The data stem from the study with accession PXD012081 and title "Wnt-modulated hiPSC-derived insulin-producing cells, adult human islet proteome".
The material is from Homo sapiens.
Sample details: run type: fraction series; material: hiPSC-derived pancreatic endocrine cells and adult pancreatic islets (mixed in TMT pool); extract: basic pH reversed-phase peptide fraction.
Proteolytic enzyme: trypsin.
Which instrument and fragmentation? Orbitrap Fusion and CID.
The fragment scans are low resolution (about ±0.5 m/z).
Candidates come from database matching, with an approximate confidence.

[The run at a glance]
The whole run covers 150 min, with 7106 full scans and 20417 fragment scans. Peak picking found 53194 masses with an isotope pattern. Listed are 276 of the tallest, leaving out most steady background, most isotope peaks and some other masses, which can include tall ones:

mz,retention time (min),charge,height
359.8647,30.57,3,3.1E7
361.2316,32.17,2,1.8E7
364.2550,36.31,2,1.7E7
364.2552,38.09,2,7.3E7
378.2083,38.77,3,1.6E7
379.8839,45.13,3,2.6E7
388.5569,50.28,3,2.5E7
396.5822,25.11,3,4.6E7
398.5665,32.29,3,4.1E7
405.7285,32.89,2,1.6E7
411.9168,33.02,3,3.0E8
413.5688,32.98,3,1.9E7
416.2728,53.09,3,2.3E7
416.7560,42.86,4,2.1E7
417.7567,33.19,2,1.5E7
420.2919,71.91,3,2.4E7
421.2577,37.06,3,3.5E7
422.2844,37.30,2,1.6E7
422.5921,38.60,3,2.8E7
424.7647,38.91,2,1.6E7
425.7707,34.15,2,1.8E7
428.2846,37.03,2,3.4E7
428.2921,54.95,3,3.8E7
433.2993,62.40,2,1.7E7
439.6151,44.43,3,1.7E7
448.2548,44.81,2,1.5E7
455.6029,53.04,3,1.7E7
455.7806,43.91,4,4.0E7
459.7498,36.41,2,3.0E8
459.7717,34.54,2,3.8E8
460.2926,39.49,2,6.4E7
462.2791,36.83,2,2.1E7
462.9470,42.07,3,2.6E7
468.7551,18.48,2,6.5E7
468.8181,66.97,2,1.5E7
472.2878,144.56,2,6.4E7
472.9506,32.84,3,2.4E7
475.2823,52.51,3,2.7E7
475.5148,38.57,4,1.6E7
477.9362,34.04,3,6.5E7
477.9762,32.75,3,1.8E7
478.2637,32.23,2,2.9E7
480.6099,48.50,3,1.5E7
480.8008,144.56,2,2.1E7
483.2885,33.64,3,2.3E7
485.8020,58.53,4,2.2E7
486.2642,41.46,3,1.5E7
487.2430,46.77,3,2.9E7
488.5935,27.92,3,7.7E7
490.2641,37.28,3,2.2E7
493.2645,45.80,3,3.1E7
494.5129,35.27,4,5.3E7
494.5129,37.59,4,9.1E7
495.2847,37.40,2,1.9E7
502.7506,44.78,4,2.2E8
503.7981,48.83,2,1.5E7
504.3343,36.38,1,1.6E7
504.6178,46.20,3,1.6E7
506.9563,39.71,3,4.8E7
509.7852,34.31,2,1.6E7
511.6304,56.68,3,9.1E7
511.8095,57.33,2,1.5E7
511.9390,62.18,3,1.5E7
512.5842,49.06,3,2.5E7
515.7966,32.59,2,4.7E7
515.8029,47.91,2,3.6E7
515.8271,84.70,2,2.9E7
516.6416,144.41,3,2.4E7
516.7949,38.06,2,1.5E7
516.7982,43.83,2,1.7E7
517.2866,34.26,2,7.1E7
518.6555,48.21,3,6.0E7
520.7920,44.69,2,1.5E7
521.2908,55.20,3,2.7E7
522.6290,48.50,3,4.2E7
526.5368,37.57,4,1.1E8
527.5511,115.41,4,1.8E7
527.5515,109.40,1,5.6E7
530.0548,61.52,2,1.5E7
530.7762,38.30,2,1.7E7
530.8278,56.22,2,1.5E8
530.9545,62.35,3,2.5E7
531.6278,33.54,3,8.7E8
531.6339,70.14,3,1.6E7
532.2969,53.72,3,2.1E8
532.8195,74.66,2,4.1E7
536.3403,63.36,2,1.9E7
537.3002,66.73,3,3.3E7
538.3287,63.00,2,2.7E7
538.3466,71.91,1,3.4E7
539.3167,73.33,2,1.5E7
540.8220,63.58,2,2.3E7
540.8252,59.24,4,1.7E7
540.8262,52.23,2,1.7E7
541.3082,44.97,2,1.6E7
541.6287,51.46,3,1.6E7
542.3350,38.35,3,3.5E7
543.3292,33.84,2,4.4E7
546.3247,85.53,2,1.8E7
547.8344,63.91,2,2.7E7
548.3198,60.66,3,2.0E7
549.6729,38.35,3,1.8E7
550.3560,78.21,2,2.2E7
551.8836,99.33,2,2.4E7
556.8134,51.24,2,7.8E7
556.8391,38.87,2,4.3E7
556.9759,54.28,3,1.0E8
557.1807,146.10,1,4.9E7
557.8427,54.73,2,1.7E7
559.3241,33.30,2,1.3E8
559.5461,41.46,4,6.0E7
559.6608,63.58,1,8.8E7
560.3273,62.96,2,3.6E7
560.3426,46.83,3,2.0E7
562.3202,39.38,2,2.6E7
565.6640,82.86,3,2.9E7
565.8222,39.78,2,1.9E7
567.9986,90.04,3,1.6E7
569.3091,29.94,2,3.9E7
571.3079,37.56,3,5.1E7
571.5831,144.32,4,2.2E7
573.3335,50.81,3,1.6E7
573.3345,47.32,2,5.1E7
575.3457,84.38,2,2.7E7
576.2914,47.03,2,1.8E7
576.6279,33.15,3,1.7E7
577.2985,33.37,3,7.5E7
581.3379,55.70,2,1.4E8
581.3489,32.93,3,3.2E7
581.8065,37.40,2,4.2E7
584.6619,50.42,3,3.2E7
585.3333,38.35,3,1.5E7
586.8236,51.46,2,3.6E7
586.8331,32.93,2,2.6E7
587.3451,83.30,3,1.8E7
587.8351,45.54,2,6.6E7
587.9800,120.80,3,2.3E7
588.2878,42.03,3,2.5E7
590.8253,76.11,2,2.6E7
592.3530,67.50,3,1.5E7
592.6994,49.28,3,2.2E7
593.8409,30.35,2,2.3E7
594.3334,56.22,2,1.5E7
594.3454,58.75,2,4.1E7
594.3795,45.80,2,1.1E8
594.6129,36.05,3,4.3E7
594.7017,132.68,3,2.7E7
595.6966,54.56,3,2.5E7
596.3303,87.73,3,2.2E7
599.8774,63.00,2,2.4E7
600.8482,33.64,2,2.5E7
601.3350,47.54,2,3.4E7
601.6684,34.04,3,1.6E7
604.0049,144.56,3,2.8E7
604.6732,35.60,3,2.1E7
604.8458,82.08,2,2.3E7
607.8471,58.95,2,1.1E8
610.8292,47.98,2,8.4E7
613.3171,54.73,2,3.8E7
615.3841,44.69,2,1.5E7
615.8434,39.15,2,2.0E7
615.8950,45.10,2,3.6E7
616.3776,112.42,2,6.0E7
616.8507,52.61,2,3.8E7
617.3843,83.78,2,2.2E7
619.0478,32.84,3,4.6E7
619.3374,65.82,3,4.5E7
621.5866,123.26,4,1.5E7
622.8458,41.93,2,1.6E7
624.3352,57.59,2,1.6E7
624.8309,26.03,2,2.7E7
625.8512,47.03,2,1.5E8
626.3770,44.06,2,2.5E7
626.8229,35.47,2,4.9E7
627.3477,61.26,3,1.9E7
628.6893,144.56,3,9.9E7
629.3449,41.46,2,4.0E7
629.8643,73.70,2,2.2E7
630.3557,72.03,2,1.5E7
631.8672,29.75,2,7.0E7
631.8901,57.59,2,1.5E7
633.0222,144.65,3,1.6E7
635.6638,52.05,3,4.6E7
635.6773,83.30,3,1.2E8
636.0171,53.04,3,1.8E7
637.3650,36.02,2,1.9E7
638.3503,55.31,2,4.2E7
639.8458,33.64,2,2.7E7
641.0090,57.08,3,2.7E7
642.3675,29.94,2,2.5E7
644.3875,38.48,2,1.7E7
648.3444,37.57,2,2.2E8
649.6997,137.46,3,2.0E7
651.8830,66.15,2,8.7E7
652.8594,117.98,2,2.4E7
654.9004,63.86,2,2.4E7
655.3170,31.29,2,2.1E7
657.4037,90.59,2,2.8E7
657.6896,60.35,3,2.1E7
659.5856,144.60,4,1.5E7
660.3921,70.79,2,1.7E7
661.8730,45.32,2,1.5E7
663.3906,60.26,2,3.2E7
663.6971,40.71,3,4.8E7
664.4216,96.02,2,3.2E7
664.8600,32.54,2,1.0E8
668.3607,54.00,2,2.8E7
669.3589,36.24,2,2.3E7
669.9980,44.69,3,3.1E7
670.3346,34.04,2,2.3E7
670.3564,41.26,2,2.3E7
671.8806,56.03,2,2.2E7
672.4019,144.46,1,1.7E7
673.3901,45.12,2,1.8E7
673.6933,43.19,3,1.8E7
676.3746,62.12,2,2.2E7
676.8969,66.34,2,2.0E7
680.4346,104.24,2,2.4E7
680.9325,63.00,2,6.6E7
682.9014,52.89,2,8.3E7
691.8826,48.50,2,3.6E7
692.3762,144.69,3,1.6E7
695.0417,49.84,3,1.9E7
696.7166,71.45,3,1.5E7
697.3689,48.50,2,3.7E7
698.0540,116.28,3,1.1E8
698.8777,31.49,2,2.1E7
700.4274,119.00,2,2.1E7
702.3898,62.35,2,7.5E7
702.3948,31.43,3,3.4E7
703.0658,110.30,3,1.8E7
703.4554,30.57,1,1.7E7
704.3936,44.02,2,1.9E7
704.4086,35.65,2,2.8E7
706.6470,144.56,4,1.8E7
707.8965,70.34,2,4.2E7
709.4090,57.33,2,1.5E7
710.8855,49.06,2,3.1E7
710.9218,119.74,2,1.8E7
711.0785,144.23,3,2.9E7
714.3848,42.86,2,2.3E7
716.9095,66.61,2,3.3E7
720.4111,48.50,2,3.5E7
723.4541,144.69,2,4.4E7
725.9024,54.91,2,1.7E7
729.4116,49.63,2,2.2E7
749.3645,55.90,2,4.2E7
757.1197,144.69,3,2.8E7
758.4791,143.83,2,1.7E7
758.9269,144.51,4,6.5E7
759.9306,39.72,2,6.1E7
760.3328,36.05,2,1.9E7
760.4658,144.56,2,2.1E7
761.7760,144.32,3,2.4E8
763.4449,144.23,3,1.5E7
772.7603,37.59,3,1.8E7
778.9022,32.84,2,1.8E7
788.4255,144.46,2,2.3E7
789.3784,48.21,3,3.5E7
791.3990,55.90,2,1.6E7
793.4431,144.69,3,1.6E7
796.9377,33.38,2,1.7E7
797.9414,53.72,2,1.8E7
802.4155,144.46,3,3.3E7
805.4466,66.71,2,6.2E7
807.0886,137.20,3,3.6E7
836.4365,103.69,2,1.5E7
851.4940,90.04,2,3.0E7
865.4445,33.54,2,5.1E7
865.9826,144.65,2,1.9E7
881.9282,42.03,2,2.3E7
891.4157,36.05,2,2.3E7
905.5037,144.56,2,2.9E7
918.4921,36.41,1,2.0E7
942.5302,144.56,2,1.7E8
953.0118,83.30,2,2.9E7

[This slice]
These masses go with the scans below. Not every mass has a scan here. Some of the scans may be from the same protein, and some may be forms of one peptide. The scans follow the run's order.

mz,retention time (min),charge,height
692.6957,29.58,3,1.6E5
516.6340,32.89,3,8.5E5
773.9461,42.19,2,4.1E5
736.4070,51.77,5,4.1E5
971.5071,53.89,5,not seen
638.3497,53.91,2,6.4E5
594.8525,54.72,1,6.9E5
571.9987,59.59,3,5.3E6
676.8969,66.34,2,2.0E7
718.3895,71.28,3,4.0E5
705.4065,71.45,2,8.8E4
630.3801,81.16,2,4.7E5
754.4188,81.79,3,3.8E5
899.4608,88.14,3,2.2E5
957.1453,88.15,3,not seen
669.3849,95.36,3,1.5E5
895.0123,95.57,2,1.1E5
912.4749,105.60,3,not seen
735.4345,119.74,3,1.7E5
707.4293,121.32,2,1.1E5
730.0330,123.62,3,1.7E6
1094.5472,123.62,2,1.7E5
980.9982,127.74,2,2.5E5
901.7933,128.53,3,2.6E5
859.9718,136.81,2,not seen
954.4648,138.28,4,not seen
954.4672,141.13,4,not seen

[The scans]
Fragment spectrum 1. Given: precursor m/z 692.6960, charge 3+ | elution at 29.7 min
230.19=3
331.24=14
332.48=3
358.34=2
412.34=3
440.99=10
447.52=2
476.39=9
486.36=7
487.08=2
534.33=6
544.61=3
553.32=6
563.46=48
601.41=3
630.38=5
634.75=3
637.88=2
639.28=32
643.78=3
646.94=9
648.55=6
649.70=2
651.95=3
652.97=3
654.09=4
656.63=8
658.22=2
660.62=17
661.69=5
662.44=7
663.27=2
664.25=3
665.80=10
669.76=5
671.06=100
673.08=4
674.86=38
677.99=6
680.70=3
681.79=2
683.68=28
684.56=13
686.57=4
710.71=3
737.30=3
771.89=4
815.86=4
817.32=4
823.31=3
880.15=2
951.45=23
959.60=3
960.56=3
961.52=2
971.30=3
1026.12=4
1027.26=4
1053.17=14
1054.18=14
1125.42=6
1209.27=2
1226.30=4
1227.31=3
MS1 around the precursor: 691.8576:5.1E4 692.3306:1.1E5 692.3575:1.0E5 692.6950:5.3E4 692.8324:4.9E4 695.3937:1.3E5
Putative peptide: (+229.16)-C(+57.02)APQHGAPGPGPADASK(+229.16)
How sure: secure, 99%
Ion assignments: 440.99 (b6++), 476.39 (b7++), 486.36 (y8++), 534.33 (y3), 553.32 (b9++), 563.46 (y10++), 630.38 (b11++), 771.89 (b14++), 817.32 (y6), 823.31 (b5), 951.45 (b7)

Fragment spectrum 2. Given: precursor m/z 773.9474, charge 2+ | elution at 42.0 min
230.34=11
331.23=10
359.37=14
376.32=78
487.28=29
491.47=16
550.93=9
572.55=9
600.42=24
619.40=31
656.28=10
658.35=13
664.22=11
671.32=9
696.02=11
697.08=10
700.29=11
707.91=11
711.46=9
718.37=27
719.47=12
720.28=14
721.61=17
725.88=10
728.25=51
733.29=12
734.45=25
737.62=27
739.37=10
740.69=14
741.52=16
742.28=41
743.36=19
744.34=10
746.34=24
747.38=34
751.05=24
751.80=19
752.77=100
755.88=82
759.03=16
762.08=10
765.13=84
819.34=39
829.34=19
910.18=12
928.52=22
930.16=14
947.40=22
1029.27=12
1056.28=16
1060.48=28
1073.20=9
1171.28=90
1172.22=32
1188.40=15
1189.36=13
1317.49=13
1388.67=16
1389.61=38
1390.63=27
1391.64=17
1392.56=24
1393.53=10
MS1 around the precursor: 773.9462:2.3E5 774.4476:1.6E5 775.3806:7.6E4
Putative peptide: (+229.16)-EQLQTVQDK(+229.16)
How sure: secure, 99%
Ion assignments: 331.23 (a1), 376.32 (y1), 487.28 (b2), 491.47 (y2), 600.42 (b3), 619.40 (y3), 700.29 (y4-H2O or a4), 711.46 (b4-NH3), 718.37 (y4), 719.47 (y4 iso1), 728.25 (b4), 765.13 (precursor-H2O++), 819.34 (y5), 829.34 (b5), 928.52 (b6), 947.40 (y6), 1060.48 (y7), 1188.40 (y8), 1189.36 (y8 iso1)

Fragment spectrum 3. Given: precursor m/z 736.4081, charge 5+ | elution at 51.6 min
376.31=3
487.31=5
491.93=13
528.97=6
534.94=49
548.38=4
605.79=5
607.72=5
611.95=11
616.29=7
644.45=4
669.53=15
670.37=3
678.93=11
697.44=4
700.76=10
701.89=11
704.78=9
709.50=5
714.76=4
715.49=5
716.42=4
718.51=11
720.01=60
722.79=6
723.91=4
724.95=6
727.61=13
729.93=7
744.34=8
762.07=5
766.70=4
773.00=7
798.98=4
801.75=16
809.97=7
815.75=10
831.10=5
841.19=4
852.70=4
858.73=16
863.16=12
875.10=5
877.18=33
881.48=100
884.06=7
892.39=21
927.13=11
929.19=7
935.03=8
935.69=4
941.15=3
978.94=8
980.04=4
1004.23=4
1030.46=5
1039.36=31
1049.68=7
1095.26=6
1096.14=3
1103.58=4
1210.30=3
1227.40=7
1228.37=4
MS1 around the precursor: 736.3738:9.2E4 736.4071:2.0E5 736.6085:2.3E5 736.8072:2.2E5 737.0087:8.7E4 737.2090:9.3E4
Putative peptide: (+229.16)-QEEQMETEQQNK(+229.16)DEGK(+229.16)K(+229.16)PEVK(+229.16)
How sure: secure, 99%
Ion assignments: 376.31 (y1), 487.31 (b2), 616.29 (b3), 744.34 (b4), 801.75 (y8++), 815.75 (y13+++), 858.73 (y14+++), 892.39 (y15+++), 978.94 (y17+++), 1039.36 (b13++), 1103.58 (b14++)

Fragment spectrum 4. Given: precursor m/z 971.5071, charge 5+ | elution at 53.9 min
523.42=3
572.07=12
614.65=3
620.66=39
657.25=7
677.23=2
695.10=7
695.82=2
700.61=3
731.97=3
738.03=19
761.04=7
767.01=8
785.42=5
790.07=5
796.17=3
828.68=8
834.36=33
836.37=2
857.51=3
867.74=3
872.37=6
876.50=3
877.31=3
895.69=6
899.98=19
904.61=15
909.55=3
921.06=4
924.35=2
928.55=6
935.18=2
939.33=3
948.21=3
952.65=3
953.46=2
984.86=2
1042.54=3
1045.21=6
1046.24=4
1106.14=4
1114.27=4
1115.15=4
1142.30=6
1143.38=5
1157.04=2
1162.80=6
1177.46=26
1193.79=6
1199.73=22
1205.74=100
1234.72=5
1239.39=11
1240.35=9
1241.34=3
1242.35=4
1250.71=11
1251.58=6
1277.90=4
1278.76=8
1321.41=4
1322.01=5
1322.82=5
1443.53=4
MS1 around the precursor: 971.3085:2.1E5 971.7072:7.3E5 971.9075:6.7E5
Putative peptide: (+229.16)-EK(+229.16)PK(+229.16)EVAENQQNQSSDPEEEK(+229.16)GSQPPPAAESQSSLR picked at isotope +1
How sure: probable, 95%
Ion assignments: 572.07 (y11++), 620.66 (y12++), 677.23 (y6), 834.36 (b16+++), 1177.46 (y20++), 1199.73 (b24-NH3+++ or b24-H2O+++), 1205.74 (b24+++), 1234.72 (y21++), 1239.39 (y12), 1240.35 (y12 iso1), 1250.71 (b16++)

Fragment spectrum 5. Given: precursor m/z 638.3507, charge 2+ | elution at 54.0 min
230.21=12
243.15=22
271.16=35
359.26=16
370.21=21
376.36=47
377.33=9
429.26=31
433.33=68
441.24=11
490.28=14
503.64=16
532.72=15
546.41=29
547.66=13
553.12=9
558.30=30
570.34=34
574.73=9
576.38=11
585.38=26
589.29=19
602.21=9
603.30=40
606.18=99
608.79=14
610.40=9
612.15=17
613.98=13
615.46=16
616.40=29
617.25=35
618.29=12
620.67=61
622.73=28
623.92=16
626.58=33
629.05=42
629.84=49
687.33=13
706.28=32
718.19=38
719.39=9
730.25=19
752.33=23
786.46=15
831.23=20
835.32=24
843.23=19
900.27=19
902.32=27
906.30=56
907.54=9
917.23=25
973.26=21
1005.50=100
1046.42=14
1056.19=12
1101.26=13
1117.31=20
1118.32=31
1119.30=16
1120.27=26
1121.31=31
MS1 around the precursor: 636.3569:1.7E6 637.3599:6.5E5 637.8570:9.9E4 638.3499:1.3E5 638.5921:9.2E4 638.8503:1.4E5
Putative peptide: (+229.16)-EMVELAAQR
How sure: secure, 99%
Ion assignments: 359.26 (b1), 490.28 (b2), 558.30 (y5), 589.29 (b3), 629.05 (precursor-H2O++), 687.33 (y6), 718.19 (b4), 786.46 (y7), 831.23 (b5), 902.32 (b6), 917.23 (y8), 973.26 (b7)

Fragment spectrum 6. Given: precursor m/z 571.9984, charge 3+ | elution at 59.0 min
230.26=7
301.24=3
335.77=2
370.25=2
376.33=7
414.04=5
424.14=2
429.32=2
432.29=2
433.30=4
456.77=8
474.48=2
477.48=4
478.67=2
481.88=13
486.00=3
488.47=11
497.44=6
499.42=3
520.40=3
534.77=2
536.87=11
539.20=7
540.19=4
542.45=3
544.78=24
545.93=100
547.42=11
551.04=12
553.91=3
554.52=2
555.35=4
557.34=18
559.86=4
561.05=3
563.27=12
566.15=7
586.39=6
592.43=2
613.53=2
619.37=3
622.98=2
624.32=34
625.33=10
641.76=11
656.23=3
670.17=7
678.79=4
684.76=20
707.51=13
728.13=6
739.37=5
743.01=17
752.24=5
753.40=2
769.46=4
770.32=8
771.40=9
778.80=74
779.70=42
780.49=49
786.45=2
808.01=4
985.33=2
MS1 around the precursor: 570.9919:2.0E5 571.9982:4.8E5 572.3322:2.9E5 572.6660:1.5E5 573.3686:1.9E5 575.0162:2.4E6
Putative peptide: (+229.16)-AMGK(+229.16)EDFTK(+229.16)
How sure: secure, 99%
Ion assignments: 301.24 (b1), 370.25 (y4++), 376.33 (y1), 432.29 (b2), 488.47 (b5++), 536.87 (b6-H2O++), 545.93 (b6++), 613.53 (y6++), 619.37 (b7++), 624.32 (y3), 625.33 (y3 iso1), 641.76 (y7++), 707.51 (y8++), 739.37 (y4)

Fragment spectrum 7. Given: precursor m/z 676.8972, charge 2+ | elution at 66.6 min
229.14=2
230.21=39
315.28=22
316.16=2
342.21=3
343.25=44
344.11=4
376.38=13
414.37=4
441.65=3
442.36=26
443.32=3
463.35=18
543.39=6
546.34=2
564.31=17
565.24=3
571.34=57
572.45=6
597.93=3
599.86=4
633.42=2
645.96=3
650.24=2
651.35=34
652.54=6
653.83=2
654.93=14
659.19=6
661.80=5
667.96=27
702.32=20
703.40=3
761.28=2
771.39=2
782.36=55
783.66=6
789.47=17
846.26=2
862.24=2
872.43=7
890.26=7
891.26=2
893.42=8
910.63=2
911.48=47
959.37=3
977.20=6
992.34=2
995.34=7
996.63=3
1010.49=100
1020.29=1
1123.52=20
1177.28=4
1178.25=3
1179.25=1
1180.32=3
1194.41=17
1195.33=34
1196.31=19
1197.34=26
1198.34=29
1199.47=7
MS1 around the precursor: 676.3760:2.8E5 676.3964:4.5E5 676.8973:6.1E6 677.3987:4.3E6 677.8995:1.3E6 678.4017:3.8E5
Putative peptide: (+229.16)-IVEMSTSK(+229.16)
How sure: secure, 99%
Ion assignments: 315.28 (a1), 343.25 (b1), 376.38 (y1), 414.37 (a2), 442.36 (b2), 443.32 (b2 iso1), 463.35 (y2), 543.39 (a3), 546.34 (y3-H2O), 564.31 (y3), 565.24 (y3 iso1), 571.34 (b3), 572.45 (b3 iso1), 633.42 (y4-H2O), 651.35 (y4), 652.54 (y4 iso1), 667.96 (precursor-H2O++), 702.32 (b4), 703.40 (b4 iso1), 771.39 (b5-H2O), 782.36 (y5), 789.47 (b5), 872.43 (b6-H2O), 893.42 (y6-H2O), 911.48 (y6), 1010.49 (y7)

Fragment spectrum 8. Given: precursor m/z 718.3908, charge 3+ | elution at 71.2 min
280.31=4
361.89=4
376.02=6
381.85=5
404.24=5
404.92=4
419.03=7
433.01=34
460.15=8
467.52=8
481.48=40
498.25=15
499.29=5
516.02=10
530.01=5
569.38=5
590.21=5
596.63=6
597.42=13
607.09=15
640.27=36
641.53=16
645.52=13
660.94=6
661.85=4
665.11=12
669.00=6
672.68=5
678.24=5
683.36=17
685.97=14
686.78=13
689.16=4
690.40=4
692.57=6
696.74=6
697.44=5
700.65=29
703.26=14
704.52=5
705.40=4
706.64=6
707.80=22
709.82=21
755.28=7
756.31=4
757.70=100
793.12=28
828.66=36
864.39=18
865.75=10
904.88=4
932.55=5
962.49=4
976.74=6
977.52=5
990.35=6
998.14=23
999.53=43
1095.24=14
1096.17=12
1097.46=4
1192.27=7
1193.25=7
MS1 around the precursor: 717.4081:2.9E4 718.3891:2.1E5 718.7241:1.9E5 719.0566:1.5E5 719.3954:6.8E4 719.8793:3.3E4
Putative peptide: (+229.16)-K(+229.16)YGGPPPGWDAAPPER
How sure: secure, 99%
Ion assignments: 404.24 (b3++), 433.01 (b4++), 481.48 (b5++), 498.25 (y4), 499.29 (y4 iso1), 596.63 (y11++), 607.09 (b8++), 640.27 (y6), 645.52 (y12++), 755.28 (y7), 756.31 (y7 iso1), 757.70 (b10++), 793.12 (b11++), 828.66 (b12++), 864.39 (b4), 998.14 (y9), 1095.24 (y10), 1096.17 (y10 iso1)

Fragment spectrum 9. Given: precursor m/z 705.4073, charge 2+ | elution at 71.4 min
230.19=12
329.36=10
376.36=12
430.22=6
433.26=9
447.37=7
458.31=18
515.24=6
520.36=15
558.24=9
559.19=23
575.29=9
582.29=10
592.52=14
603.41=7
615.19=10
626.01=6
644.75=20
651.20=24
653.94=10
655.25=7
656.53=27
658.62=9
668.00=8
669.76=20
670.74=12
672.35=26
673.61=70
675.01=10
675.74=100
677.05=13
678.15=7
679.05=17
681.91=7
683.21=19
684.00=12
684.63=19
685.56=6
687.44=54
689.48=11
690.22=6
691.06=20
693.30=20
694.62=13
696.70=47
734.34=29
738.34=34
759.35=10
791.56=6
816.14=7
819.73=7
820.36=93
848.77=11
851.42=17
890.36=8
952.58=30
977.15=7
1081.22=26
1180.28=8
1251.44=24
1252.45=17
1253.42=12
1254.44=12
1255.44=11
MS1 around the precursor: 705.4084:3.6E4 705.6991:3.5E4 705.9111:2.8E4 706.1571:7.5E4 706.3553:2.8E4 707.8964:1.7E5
Putative peptide: (+229.16)-VETLSMSGK(+229.16)
How sure: secure, 99%
Ion assignments: 329.36 (b1), 376.36 (y1), 430.22 (a2), 433.26 (y2), 458.31 (b2), 520.36 (y3), 559.19 (b3), 651.20 (y4), 655.25 (b4-NH3), 672.35 (b4), 696.70 (precursor-H2O++), 738.34 (y5), 759.35 (b5), 851.42 (y6), 890.36 (b6), 952.58 (y7)

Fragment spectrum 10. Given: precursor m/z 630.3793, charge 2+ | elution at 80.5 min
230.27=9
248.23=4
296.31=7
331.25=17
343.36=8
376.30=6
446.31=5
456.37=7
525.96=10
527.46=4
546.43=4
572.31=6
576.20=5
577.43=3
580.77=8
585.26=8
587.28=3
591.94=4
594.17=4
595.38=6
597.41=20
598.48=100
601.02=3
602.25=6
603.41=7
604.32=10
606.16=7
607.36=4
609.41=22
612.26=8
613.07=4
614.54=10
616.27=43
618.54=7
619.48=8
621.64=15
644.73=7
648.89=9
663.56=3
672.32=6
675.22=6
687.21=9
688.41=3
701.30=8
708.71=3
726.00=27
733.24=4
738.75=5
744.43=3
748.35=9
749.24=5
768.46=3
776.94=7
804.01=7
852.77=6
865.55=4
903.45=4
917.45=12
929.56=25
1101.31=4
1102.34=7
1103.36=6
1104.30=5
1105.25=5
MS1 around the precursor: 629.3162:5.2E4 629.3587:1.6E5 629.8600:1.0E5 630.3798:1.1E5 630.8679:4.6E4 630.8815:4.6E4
Putative peptide: (+229.16)-LLASSIN(+0.98)GVR
How sure: secure, 99%
Ion assignments: 331.25 (y3), 343.36 (b1), 446.31 (y4), 456.37 (b2), 527.46 (b3), 597.41 (b4-NH3), 614.54 (b4), 621.64 (precursor-H2O++), 701.30 (b5), 917.45 (y9), 929.56 (b7)

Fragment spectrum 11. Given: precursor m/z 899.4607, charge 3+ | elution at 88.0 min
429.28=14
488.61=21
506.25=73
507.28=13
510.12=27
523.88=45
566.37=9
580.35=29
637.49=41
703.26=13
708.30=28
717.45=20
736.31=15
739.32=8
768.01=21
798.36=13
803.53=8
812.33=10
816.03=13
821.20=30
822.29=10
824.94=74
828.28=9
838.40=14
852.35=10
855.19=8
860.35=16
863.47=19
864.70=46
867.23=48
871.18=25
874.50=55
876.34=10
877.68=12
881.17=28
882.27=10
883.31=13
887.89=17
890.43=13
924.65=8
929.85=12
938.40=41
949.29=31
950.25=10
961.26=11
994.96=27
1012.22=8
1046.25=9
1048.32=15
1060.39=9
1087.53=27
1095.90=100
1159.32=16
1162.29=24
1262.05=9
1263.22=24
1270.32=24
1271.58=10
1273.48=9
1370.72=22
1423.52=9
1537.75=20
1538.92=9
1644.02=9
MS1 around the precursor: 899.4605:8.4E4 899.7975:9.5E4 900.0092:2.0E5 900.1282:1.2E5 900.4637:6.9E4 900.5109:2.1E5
Putative peptide: (+229.16)-K(+229.16)C(+57.02)NGGAINC(+57.02)TNVQISDSPFR
How sure: secure, 99%
Ion assignments: 506.25 (y4), 507.28 (y4 iso1), 523.88 (b6++), 580.35 (b7++), 637.49 (b8++), 703.26 (y12-H2O++), 708.30 (y6), 717.45 (b9++), 768.01 (b10++), 821.20 (y7), 822.29 (y7 iso1), 824.94 (b11++), 852.35 (y15-H2O++), 874.50 (b12++), 890.43 (a4 or y16++), 938.40 (b13++), 949.29 (y8), 950.25 (y8 iso1), 994.96 (b14++), 1046.25 (b6 or y19-H2O++), 1048.32 (y9), 1095.90 (b16++), 1159.32 (b7), 1162.29 (y10), 1262.05 (b19++), 1273.48 (b8), 1423.52 (y12)

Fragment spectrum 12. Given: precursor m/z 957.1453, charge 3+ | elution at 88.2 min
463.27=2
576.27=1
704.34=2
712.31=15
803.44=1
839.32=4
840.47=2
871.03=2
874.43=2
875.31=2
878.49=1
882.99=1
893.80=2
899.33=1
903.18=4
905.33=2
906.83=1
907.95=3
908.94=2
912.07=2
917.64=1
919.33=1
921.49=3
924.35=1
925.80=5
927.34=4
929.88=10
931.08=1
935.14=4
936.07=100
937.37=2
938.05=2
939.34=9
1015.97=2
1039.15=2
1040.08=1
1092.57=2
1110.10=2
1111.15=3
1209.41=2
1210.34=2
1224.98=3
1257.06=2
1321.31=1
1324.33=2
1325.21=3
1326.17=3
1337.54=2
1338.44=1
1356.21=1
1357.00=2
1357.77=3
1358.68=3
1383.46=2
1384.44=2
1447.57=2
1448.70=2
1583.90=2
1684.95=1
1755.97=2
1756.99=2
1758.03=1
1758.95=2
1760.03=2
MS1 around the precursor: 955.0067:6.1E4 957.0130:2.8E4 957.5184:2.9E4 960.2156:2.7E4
Putative peptide: (+229.16)-QYM(+15.99)EEENYDK(+229.16)IISEC(+57.02)SK(+229.16)
How sure: probable, 90%
Ion assignments: 463.27 (y2), 712.31 (y8++), 839.32 (y5), 840.47 (y5 iso1), 903.18 (b10++), 907.95 (y11++), 1015.97 (b12++)

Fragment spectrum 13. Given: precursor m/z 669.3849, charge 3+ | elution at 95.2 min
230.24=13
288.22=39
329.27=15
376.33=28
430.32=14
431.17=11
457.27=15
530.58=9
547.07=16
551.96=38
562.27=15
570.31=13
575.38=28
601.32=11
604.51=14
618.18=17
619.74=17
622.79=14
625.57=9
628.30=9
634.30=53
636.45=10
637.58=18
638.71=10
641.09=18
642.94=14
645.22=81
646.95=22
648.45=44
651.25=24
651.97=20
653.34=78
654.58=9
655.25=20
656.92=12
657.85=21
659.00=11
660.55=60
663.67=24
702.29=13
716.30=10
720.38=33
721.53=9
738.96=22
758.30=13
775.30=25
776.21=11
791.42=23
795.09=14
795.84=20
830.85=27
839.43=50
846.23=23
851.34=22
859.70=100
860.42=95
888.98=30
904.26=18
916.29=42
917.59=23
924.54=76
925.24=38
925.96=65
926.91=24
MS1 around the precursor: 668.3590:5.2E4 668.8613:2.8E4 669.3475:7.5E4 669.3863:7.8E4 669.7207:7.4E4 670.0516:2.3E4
Putative peptide: (+229.16)-VQFGNENTK(+229.16)LELR
How sure: secure, 98%
Ion assignments: 288.22 (y2), 329.27 (b1), 457.27 (b2), 551.96 (y7++), 604.51 (b3), 663.67 (precursor-H2O+++), 702.29 (y10++), 738.96 (b9++), 775.30 (b5 or y11++), 839.43 (y12++), 860.42 (b11++), 916.29 (b12++)

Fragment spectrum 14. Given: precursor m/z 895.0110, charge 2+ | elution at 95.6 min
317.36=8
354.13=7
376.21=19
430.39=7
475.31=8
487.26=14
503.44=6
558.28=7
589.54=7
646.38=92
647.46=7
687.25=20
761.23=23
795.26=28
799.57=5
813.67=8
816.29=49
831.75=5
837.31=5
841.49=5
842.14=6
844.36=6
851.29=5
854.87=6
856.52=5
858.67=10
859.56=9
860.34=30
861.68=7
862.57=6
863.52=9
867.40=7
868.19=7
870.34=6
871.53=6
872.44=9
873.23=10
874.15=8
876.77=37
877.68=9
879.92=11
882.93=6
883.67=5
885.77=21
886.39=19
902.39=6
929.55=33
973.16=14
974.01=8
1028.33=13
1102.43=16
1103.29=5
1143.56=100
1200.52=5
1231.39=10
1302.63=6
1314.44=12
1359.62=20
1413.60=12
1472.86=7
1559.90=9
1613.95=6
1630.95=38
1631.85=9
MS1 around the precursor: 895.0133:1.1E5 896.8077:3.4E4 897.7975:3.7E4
Putative peptide: (+229.16)-SIGAEEIVDGNVK(+229.16)
How sure: secure, 99%
Ion assignments: 376.21 (y1), 475.31 (y2), 487.26 (b3), 558.28 (b4), 646.38 (y4), 647.46 (y4 iso1), 687.25 (b5), 761.23 (y5), 816.29 (b6), 860.34 (y6), 885.77 (precursor-H2O++), 929.55 (b7), 973.16 (y7), 974.01 (y7 iso1), 1028.33 (b8), 1102.43 (y8), 1103.29 (y8 iso1), 1143.56 (b9), 1200.52 (b10), 1231.39 (y9), 1302.63 (y10), 1314.44 (b11), 1359.62 (y11), 1413.60 (b12), 1472.86 (y12)

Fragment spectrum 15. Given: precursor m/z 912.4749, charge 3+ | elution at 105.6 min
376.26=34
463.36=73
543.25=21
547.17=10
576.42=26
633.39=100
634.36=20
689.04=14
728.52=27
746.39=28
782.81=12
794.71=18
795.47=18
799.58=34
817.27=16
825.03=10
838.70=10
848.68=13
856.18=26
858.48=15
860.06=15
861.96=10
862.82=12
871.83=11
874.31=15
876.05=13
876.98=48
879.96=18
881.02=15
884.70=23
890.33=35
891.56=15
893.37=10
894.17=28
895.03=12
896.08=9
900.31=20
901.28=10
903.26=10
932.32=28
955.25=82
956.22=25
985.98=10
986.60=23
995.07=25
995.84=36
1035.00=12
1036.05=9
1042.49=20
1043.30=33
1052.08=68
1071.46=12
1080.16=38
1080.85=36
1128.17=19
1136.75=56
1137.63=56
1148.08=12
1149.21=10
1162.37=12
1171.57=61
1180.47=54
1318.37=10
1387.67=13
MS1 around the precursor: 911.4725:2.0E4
Putative peptide: (+229.16)-EALGQAGVSETDNSSQDALGLSK(+229.16)
How sure: secure, 99%
Ion assignments: 376.26 (y1), 463.36 (y2), 543.25 (b3), 576.42 (y3), 633.39 (y4), 634.36 (y4 iso1), 728.52 (b5 or y5-H2O), 746.39 (y5), 782.81 (y13++), 799.58 (b6), 838.70 (b15++ or y14-H2O++), 893.37 (b16-H2O++), 986.60 (b18-H2O++), 995.84 (b18++), 1042.49 (b9), 1043.30 (b19-H2O++), 1052.08 (b19++), 1071.46 (b20-H2O++), 1080.85 (b20++), 1128.17 (b21-H2O++), 1136.75 (b21++), 1171.57 (b10), 1180.47 (b22++), 1387.67 (b12)

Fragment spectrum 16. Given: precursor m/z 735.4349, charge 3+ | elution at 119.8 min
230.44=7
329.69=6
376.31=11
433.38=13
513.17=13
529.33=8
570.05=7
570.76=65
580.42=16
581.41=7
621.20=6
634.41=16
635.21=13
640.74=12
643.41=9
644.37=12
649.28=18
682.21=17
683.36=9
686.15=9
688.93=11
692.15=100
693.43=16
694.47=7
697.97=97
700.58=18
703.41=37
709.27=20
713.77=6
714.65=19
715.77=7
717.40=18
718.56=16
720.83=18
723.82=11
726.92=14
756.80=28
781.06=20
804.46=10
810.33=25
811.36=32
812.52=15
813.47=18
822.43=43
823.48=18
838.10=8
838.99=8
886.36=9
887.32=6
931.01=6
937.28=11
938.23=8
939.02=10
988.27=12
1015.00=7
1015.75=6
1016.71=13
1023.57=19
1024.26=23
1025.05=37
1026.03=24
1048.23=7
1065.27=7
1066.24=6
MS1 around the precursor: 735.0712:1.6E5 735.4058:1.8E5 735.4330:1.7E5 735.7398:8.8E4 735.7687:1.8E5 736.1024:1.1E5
Putative peptide: (+229.16)-VK(+229.16)PLQDQN(+0.98)ELFGK(+229.16)
How sure: probable, 90%
Also possible: (+229.16)-VK(+229.16)PLQ(+0.98)DQNELFGK(+229.16) [outside chance, 5%]
Localization is not certain.
Ion assignments, taking the likeliest candidate: 376.31 (y1), 433.38 (y2), 513.17 (b5++), 570.76 (b6++), 580.42 (y3), 581.41 (y3 iso1), 634.41 (b7++), 692.15 (b8++), 693.43 (y4), 694.47 (y4 iso1), 756.80 (b9++), 813.47 (b10++), 822.43 (y5), 823.48 (y5 iso1), 886.36 (b11++), 939.02 (y12++)

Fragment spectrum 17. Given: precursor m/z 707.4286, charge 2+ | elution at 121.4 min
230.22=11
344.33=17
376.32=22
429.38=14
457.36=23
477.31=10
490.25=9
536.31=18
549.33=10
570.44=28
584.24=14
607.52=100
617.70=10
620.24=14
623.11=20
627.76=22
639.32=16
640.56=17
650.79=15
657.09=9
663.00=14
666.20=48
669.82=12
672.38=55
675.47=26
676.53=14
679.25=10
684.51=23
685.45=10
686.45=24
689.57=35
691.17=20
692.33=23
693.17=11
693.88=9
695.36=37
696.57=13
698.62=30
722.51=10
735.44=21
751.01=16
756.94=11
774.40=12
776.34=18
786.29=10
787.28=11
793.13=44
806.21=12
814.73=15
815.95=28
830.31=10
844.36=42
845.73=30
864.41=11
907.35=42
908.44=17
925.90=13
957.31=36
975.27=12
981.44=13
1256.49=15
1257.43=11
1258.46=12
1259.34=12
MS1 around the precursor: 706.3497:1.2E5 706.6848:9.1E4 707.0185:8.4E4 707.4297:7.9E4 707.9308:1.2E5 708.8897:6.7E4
Putative peptide: (+229.16)-NIIGFYTK(+229.16)
How sure: secure, 99%
Ion assignments: 344.33 (b1), 376.32 (y1), 429.38 (a2), 457.36 (b2), 477.31 (y2), 570.44 (b3), 640.56 (y3), 698.62 (precursor-H2O++), 774.40 (b5), 844.36 (y5), 957.31 (y6)

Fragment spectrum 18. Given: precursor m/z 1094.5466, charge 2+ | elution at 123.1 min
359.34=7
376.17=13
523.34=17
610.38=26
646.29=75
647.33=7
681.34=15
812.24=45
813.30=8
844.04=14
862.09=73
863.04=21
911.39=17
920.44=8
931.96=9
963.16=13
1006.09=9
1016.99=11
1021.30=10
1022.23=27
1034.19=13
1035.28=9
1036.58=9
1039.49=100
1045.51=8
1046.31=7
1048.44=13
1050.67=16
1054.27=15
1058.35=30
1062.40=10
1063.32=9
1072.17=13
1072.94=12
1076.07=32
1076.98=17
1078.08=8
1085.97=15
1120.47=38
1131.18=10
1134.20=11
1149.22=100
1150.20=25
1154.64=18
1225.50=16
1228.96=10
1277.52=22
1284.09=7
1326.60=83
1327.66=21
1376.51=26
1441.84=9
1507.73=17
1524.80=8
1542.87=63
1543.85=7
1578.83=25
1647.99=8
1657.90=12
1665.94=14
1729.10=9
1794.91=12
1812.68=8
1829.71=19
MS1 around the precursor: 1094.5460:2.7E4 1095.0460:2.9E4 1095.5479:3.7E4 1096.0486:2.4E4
Putative peptide: (+229.16)-ETADTDTADQVMASFK(+229.16)
How sure: secure, 99%
Ion assignments: 376.17 (y1), 523.34 (y2), 610.38 (y3), 646.29 (b4), 647.33 (b4 iso1), 681.34 (y4), 812.24 (y5), 813.30 (y5 iso1), 862.09 (b6), 863.04 (b6 iso1), 911.39 (y6), 963.16 (b7), 1034.19 (b8), 1035.28 (b8 iso1), 1039.49 (y7), 1149.22 (b9), 1150.20 (b9 iso1), 1154.64 (y8), 1225.50 (y9), 1277.52 (b10), 1326.60 (y10), 1327.66 (y10 iso1), 1376.51 (b11), 1441.84 (y11), 1507.73 (b12), 1542.87 (y12), 1543.85 (y12 iso1), 1578.83 (b13), 1657.90 (y13), 1812.68 (b15), 1829.71 (y15)

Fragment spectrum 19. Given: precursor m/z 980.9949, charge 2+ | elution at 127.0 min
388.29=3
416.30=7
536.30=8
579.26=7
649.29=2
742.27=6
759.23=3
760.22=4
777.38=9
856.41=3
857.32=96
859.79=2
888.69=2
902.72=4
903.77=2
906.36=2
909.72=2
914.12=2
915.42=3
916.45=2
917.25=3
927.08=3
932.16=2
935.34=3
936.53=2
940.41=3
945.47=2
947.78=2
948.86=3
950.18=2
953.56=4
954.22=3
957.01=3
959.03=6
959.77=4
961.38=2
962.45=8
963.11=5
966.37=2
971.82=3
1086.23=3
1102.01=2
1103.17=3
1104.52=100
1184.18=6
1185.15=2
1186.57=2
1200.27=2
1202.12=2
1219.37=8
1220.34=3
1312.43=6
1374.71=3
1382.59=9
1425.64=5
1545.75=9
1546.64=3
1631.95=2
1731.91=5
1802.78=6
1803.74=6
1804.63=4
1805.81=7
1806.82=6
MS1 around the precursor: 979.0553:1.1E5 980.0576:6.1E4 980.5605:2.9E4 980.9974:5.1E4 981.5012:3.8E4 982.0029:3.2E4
Putative peptide: (+229.16)-WYYDPTEQIC(+57.02)K(+229.16)
How sure: secure, 99%
Ion assignments: 388.29 (a1), 416.30 (b1), 536.30 (y2), 579.26 (b2), 649.29 (y3), 742.27 (b3), 777.38 (y4), 857.32 (b4), 906.36 (y5), 1104.52 (y7), 1219.37 (y8), 1220.34 (y8 iso1), 1312.43 (b8), 1382.59 (y9), 1425.64 (b9), 1545.75 (y10), 1546.64 (y10 iso1)

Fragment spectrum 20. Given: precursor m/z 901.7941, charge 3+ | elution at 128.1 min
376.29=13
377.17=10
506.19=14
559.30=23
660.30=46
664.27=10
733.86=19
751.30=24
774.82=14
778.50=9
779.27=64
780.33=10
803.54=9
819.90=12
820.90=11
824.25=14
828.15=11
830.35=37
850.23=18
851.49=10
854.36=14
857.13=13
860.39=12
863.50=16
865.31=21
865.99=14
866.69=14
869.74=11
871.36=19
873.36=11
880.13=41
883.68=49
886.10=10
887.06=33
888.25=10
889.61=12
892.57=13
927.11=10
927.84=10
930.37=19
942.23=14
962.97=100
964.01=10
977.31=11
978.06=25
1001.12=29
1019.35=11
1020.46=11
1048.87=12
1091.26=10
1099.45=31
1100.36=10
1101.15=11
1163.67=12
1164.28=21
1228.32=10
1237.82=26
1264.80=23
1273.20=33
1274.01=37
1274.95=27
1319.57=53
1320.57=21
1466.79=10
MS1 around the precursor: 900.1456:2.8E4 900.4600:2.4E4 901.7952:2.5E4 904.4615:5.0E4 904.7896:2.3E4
Putative peptide: (+229.16)-FETGDAGASATFPMQC(+57.02)SALRK(+229.16)
How sure: secure, 99%
Ion assignments: 376.29 (y1), 506.19 (b2), 660.30 (y9++), 664.27 (b4), 733.86 (y10++), 751.30 (a5), 779.27 (b5), 780.33 (b5 iso1), 803.54 (y5), 819.90 (y12++), 850.23 (b6), 863.50 (y13++), 927.84 (y15++), 962.97 (y16++), 1020.46 (y17++), 1048.87 (y18++), 1099.45 (y19++), 1164.28 (y20++ or b20++), 1319.57 (y9), 1320.57 (y9 iso1), 1466.79 (y10)

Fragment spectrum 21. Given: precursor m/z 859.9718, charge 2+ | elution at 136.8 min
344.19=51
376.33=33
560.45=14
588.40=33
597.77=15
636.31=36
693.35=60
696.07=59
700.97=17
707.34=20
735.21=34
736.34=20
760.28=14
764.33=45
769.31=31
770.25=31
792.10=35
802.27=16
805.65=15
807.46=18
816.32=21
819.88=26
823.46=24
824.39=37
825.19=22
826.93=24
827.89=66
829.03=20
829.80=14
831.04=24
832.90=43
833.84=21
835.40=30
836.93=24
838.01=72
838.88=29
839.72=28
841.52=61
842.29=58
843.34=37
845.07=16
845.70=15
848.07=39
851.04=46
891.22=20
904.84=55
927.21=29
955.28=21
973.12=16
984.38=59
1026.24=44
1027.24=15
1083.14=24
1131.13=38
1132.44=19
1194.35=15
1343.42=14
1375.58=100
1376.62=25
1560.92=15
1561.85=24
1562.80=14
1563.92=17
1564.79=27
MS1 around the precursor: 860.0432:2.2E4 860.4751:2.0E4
Putative peptide: (+229.16)-NPFFGYAGPYK(+229.16)
How sure: secure, 99%
Ion assignments: 344.19 (b1), 376.33 (y1), 588.40 (b3), 636.31 (y3), 693.35 (y4), 707.34 (a4), 735.21 (b4), 736.34 (b4 iso1), 764.33 (y5), 792.10 (b5), 851.04 (precursor-H2O++), 927.21 (y6), 955.28 (b6), 984.38 (y7), 1026.24 (b7), 1027.24 (b7 iso1), 1131.13 (y8), 1343.42 (b10), 1375.58 (y10), 1376.62 (y10 iso1)

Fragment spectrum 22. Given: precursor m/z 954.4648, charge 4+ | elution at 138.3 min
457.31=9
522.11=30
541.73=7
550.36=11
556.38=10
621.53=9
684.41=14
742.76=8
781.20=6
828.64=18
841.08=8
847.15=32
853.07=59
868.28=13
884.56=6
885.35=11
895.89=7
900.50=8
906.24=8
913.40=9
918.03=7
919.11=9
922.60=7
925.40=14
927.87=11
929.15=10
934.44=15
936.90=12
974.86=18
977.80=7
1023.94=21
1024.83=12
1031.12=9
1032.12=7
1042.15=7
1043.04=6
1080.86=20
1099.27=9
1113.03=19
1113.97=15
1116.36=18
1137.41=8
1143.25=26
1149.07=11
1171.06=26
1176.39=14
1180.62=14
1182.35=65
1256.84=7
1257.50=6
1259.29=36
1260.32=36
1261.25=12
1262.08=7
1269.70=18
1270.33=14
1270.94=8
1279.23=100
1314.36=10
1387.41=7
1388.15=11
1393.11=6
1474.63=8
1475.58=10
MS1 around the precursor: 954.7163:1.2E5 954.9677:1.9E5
Putative peptide: (+229.16)-VQVQDNEGC(+57.02)PVEALVK(+229.16)DN(+0.98)GNGTYSC(+57.02)SYVPR
How sure: uncertain, 55%
Also possible: (+229.16)-VQVQDNEGC(+57.02)PVEALVK(+229.16)DNGN(+0.98)GTYSC(+57.02)SYVPR [uncertain, 40%]
Localization is not certain.
Ion assignments, taking the likeliest candidate: 457.31 (b2 or b6++), 550.36 (b8++), 556.38 (b3), 684.41 (b4), 781.20 (y6), 853.07 (y21+++), 868.28 (y7), 906.24 (y22+++), 913.40 (b6), 925.40 (b15-H2O++ or y23+++), 934.44 (b15++), 974.86 (y15++), 1023.94 (y16++), 1031.12 (y8), 1032.12 (y8 iso1), 1080.86 (y17++), 1099.27 (b8), 1113.03 (b16++), 1116.36 (y18++), 1171.06 (b17++), 1180.62 (y19++), 1256.84 (b19++), 1259.29 (b9), 1269.70 (y21-H2O++), 1387.41 (y23++), 1393.11 (b22++), 1474.63 (b23++), 1475.58 (y13)

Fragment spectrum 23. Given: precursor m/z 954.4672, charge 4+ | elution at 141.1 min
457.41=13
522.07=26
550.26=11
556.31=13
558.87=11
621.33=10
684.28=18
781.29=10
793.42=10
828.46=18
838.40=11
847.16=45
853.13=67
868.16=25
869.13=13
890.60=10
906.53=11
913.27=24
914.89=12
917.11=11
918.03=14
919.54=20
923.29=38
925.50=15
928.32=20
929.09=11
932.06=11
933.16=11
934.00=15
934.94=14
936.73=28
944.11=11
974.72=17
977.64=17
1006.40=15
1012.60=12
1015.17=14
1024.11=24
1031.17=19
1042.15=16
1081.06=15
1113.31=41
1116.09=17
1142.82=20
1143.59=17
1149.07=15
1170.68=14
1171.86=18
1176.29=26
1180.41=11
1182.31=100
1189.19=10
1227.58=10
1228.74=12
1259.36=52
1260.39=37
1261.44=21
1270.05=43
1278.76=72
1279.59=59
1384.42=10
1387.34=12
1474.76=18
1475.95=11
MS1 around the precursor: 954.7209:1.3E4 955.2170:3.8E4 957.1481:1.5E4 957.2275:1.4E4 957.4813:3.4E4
Putative peptide: (+229.16)-VQVQDNEGC(+57.02)PVEALVK(+229.16)DNGN(+0.98)GTYSC(+57.02)SYVPR
How sure: favoured, 75%
Also possible: (+229.16)-VQVQDNEGC(+57.02)PVEALVK(+229.16)DN(+0.98)GNGTYSC(+57.02)SYVPR [outside chance, 20%]
Localization is not certain.
Ion assignments, taking the likeliest candidate: 556.31 (b3), 684.28 (b4), 781.29 (b5-H2O or y6), 868.16 (y7), 869.13 (y7 iso1), 913.27 (b6), 974.72 (y15++), 1024.11 (y16++), 1031.17 (y8), 1113.31 (b16++), 1116.09 (y18++), 1170.68 (b17++), 1180.41 (y19++), 1227.58 (b18++), 1259.36 (b9), 1260.39 (b9 iso1), 1278.76 (y21++)

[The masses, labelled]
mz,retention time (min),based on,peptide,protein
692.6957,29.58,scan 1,(+229.16)-C(+57.02)APQHGAPGPGPADASK(+229.16),FLNA
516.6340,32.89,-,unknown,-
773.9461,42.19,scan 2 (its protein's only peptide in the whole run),(+229.16)-EQLQTVQDK(+229.16),ANK2 (rests on one peptide)
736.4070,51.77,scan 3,(+229.16)-QEEQMETEQQNK(+229.16)DEGK(+229.16)K(+229.16)PEVK(+229.16),PSIP1
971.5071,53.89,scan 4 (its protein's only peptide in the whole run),(+229.16)-EK(+229.16)PK(+229.16)EVAENQQNQSSDPEEEK(+229.16)GSQPPPAAESQSSLR picked at isotope +1,EPB41L2 (rests on one peptide)
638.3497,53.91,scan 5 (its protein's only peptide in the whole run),(+229.16)-EMVELAAQR,CPSF3 (rests on one peptide)
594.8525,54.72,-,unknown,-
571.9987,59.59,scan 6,(+229.16)-AMGK(+229.16)EDFTK(+229.16),DPYSL5
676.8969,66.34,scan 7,(+229.16)-IVEMSTSK(+229.16),EIF5A (or a close relative)
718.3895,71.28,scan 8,(+229.16)-K(+229.16)YGGPPPGWDAAPPER,A1CF
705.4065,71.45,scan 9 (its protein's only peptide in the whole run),(+229.16)-VETLSMSGK(+229.16),ALG14 (rests on one peptide)
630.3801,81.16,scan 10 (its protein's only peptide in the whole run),(+229.16)-LLASSIN(+0.98)GVR,TRIM32 (rests on one peptide)
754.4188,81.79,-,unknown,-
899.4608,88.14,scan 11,(+229.16)-K(+229.16)C(+57.02)NGGAINC(+57.02)TNVQISDSPFR,PPA2
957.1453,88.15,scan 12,(+229.16)-QYM(+15.99)EEENYDK(+229.16)IISEC(+57.02)SK(+229.16),TOMM70
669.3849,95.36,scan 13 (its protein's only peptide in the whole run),(+229.16)-VQFGNENTK(+229.16)LELR,RBM26 (rests on one peptide)
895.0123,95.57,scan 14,(+229.16)-SIGAEEIVDGNVK(+229.16),ACTN1 (or a close relative)
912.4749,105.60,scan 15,(+229.16)-EALGQAGVSETDNSSQDALGLSK(+229.16),PPFIA1
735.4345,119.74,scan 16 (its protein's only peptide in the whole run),(+229.16)-VK(+229.16)PLQDQN(+0.98)ELFGK(+229.16) (site uncertain),SF3A3 (rests on one peptide)
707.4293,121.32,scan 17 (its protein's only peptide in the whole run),(+229.16)-NIIGFYTK(+229.16),IFT140 (rests on one peptide)
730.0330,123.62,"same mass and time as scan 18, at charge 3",(+229.16)-ETADTDTADQVMASFK(+229.16),ACTN1
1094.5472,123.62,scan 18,(+229.16)-ETADTDTADQVMASFK(+229.16),ACTN1
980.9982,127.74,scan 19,(+229.16)-WYYDPTEQIC(+57.02)K(+229.16),SPINT1
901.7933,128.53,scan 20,(+229.16)-FETGDAGASATFPMQC(+57.02)SALRK(+229.16),EIF5A (or a close relative)
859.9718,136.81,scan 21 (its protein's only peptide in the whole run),(+229.16)-NPFFGYAGPYK(+229.16),SLC27A6 (rests on one peptide)
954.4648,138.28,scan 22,(+229.16)-VQVQDNEGC(+57.02)PVEALVK(+229.16)DN(+0.98)GNGTYSC(+57.02)SYVPR (site uncertain),FLNA
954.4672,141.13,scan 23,(+229.16)-VQVQDNEGC(+57.02)PVEALVK(+229.16)DNGN(+0.98)GTYSC(+57.02)SYVPR (site uncertain),FLNA

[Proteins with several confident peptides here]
- Scans 1, 22 and 23: 2 peptides of Filamin-A (FLNA, P21333). These scans cover residues 709-738 and 2543-2559 of its 2647 residues.
- Scans 7 and 20: 2 peptides of Eukaryotic translation initiation factor 5A-1 (EIF5A, P63241). These scans cover residues 7-27 and 40-47 of its 154 residues. Each could also come from a close relative.
- Scans 14 and 18: 2 peptides of Alpha-actinin-1 (ACTN1, P12814). These scans cover residues 109-121 and 819-834 of its 892 residues. 1 of the peptides could also come from a close relative.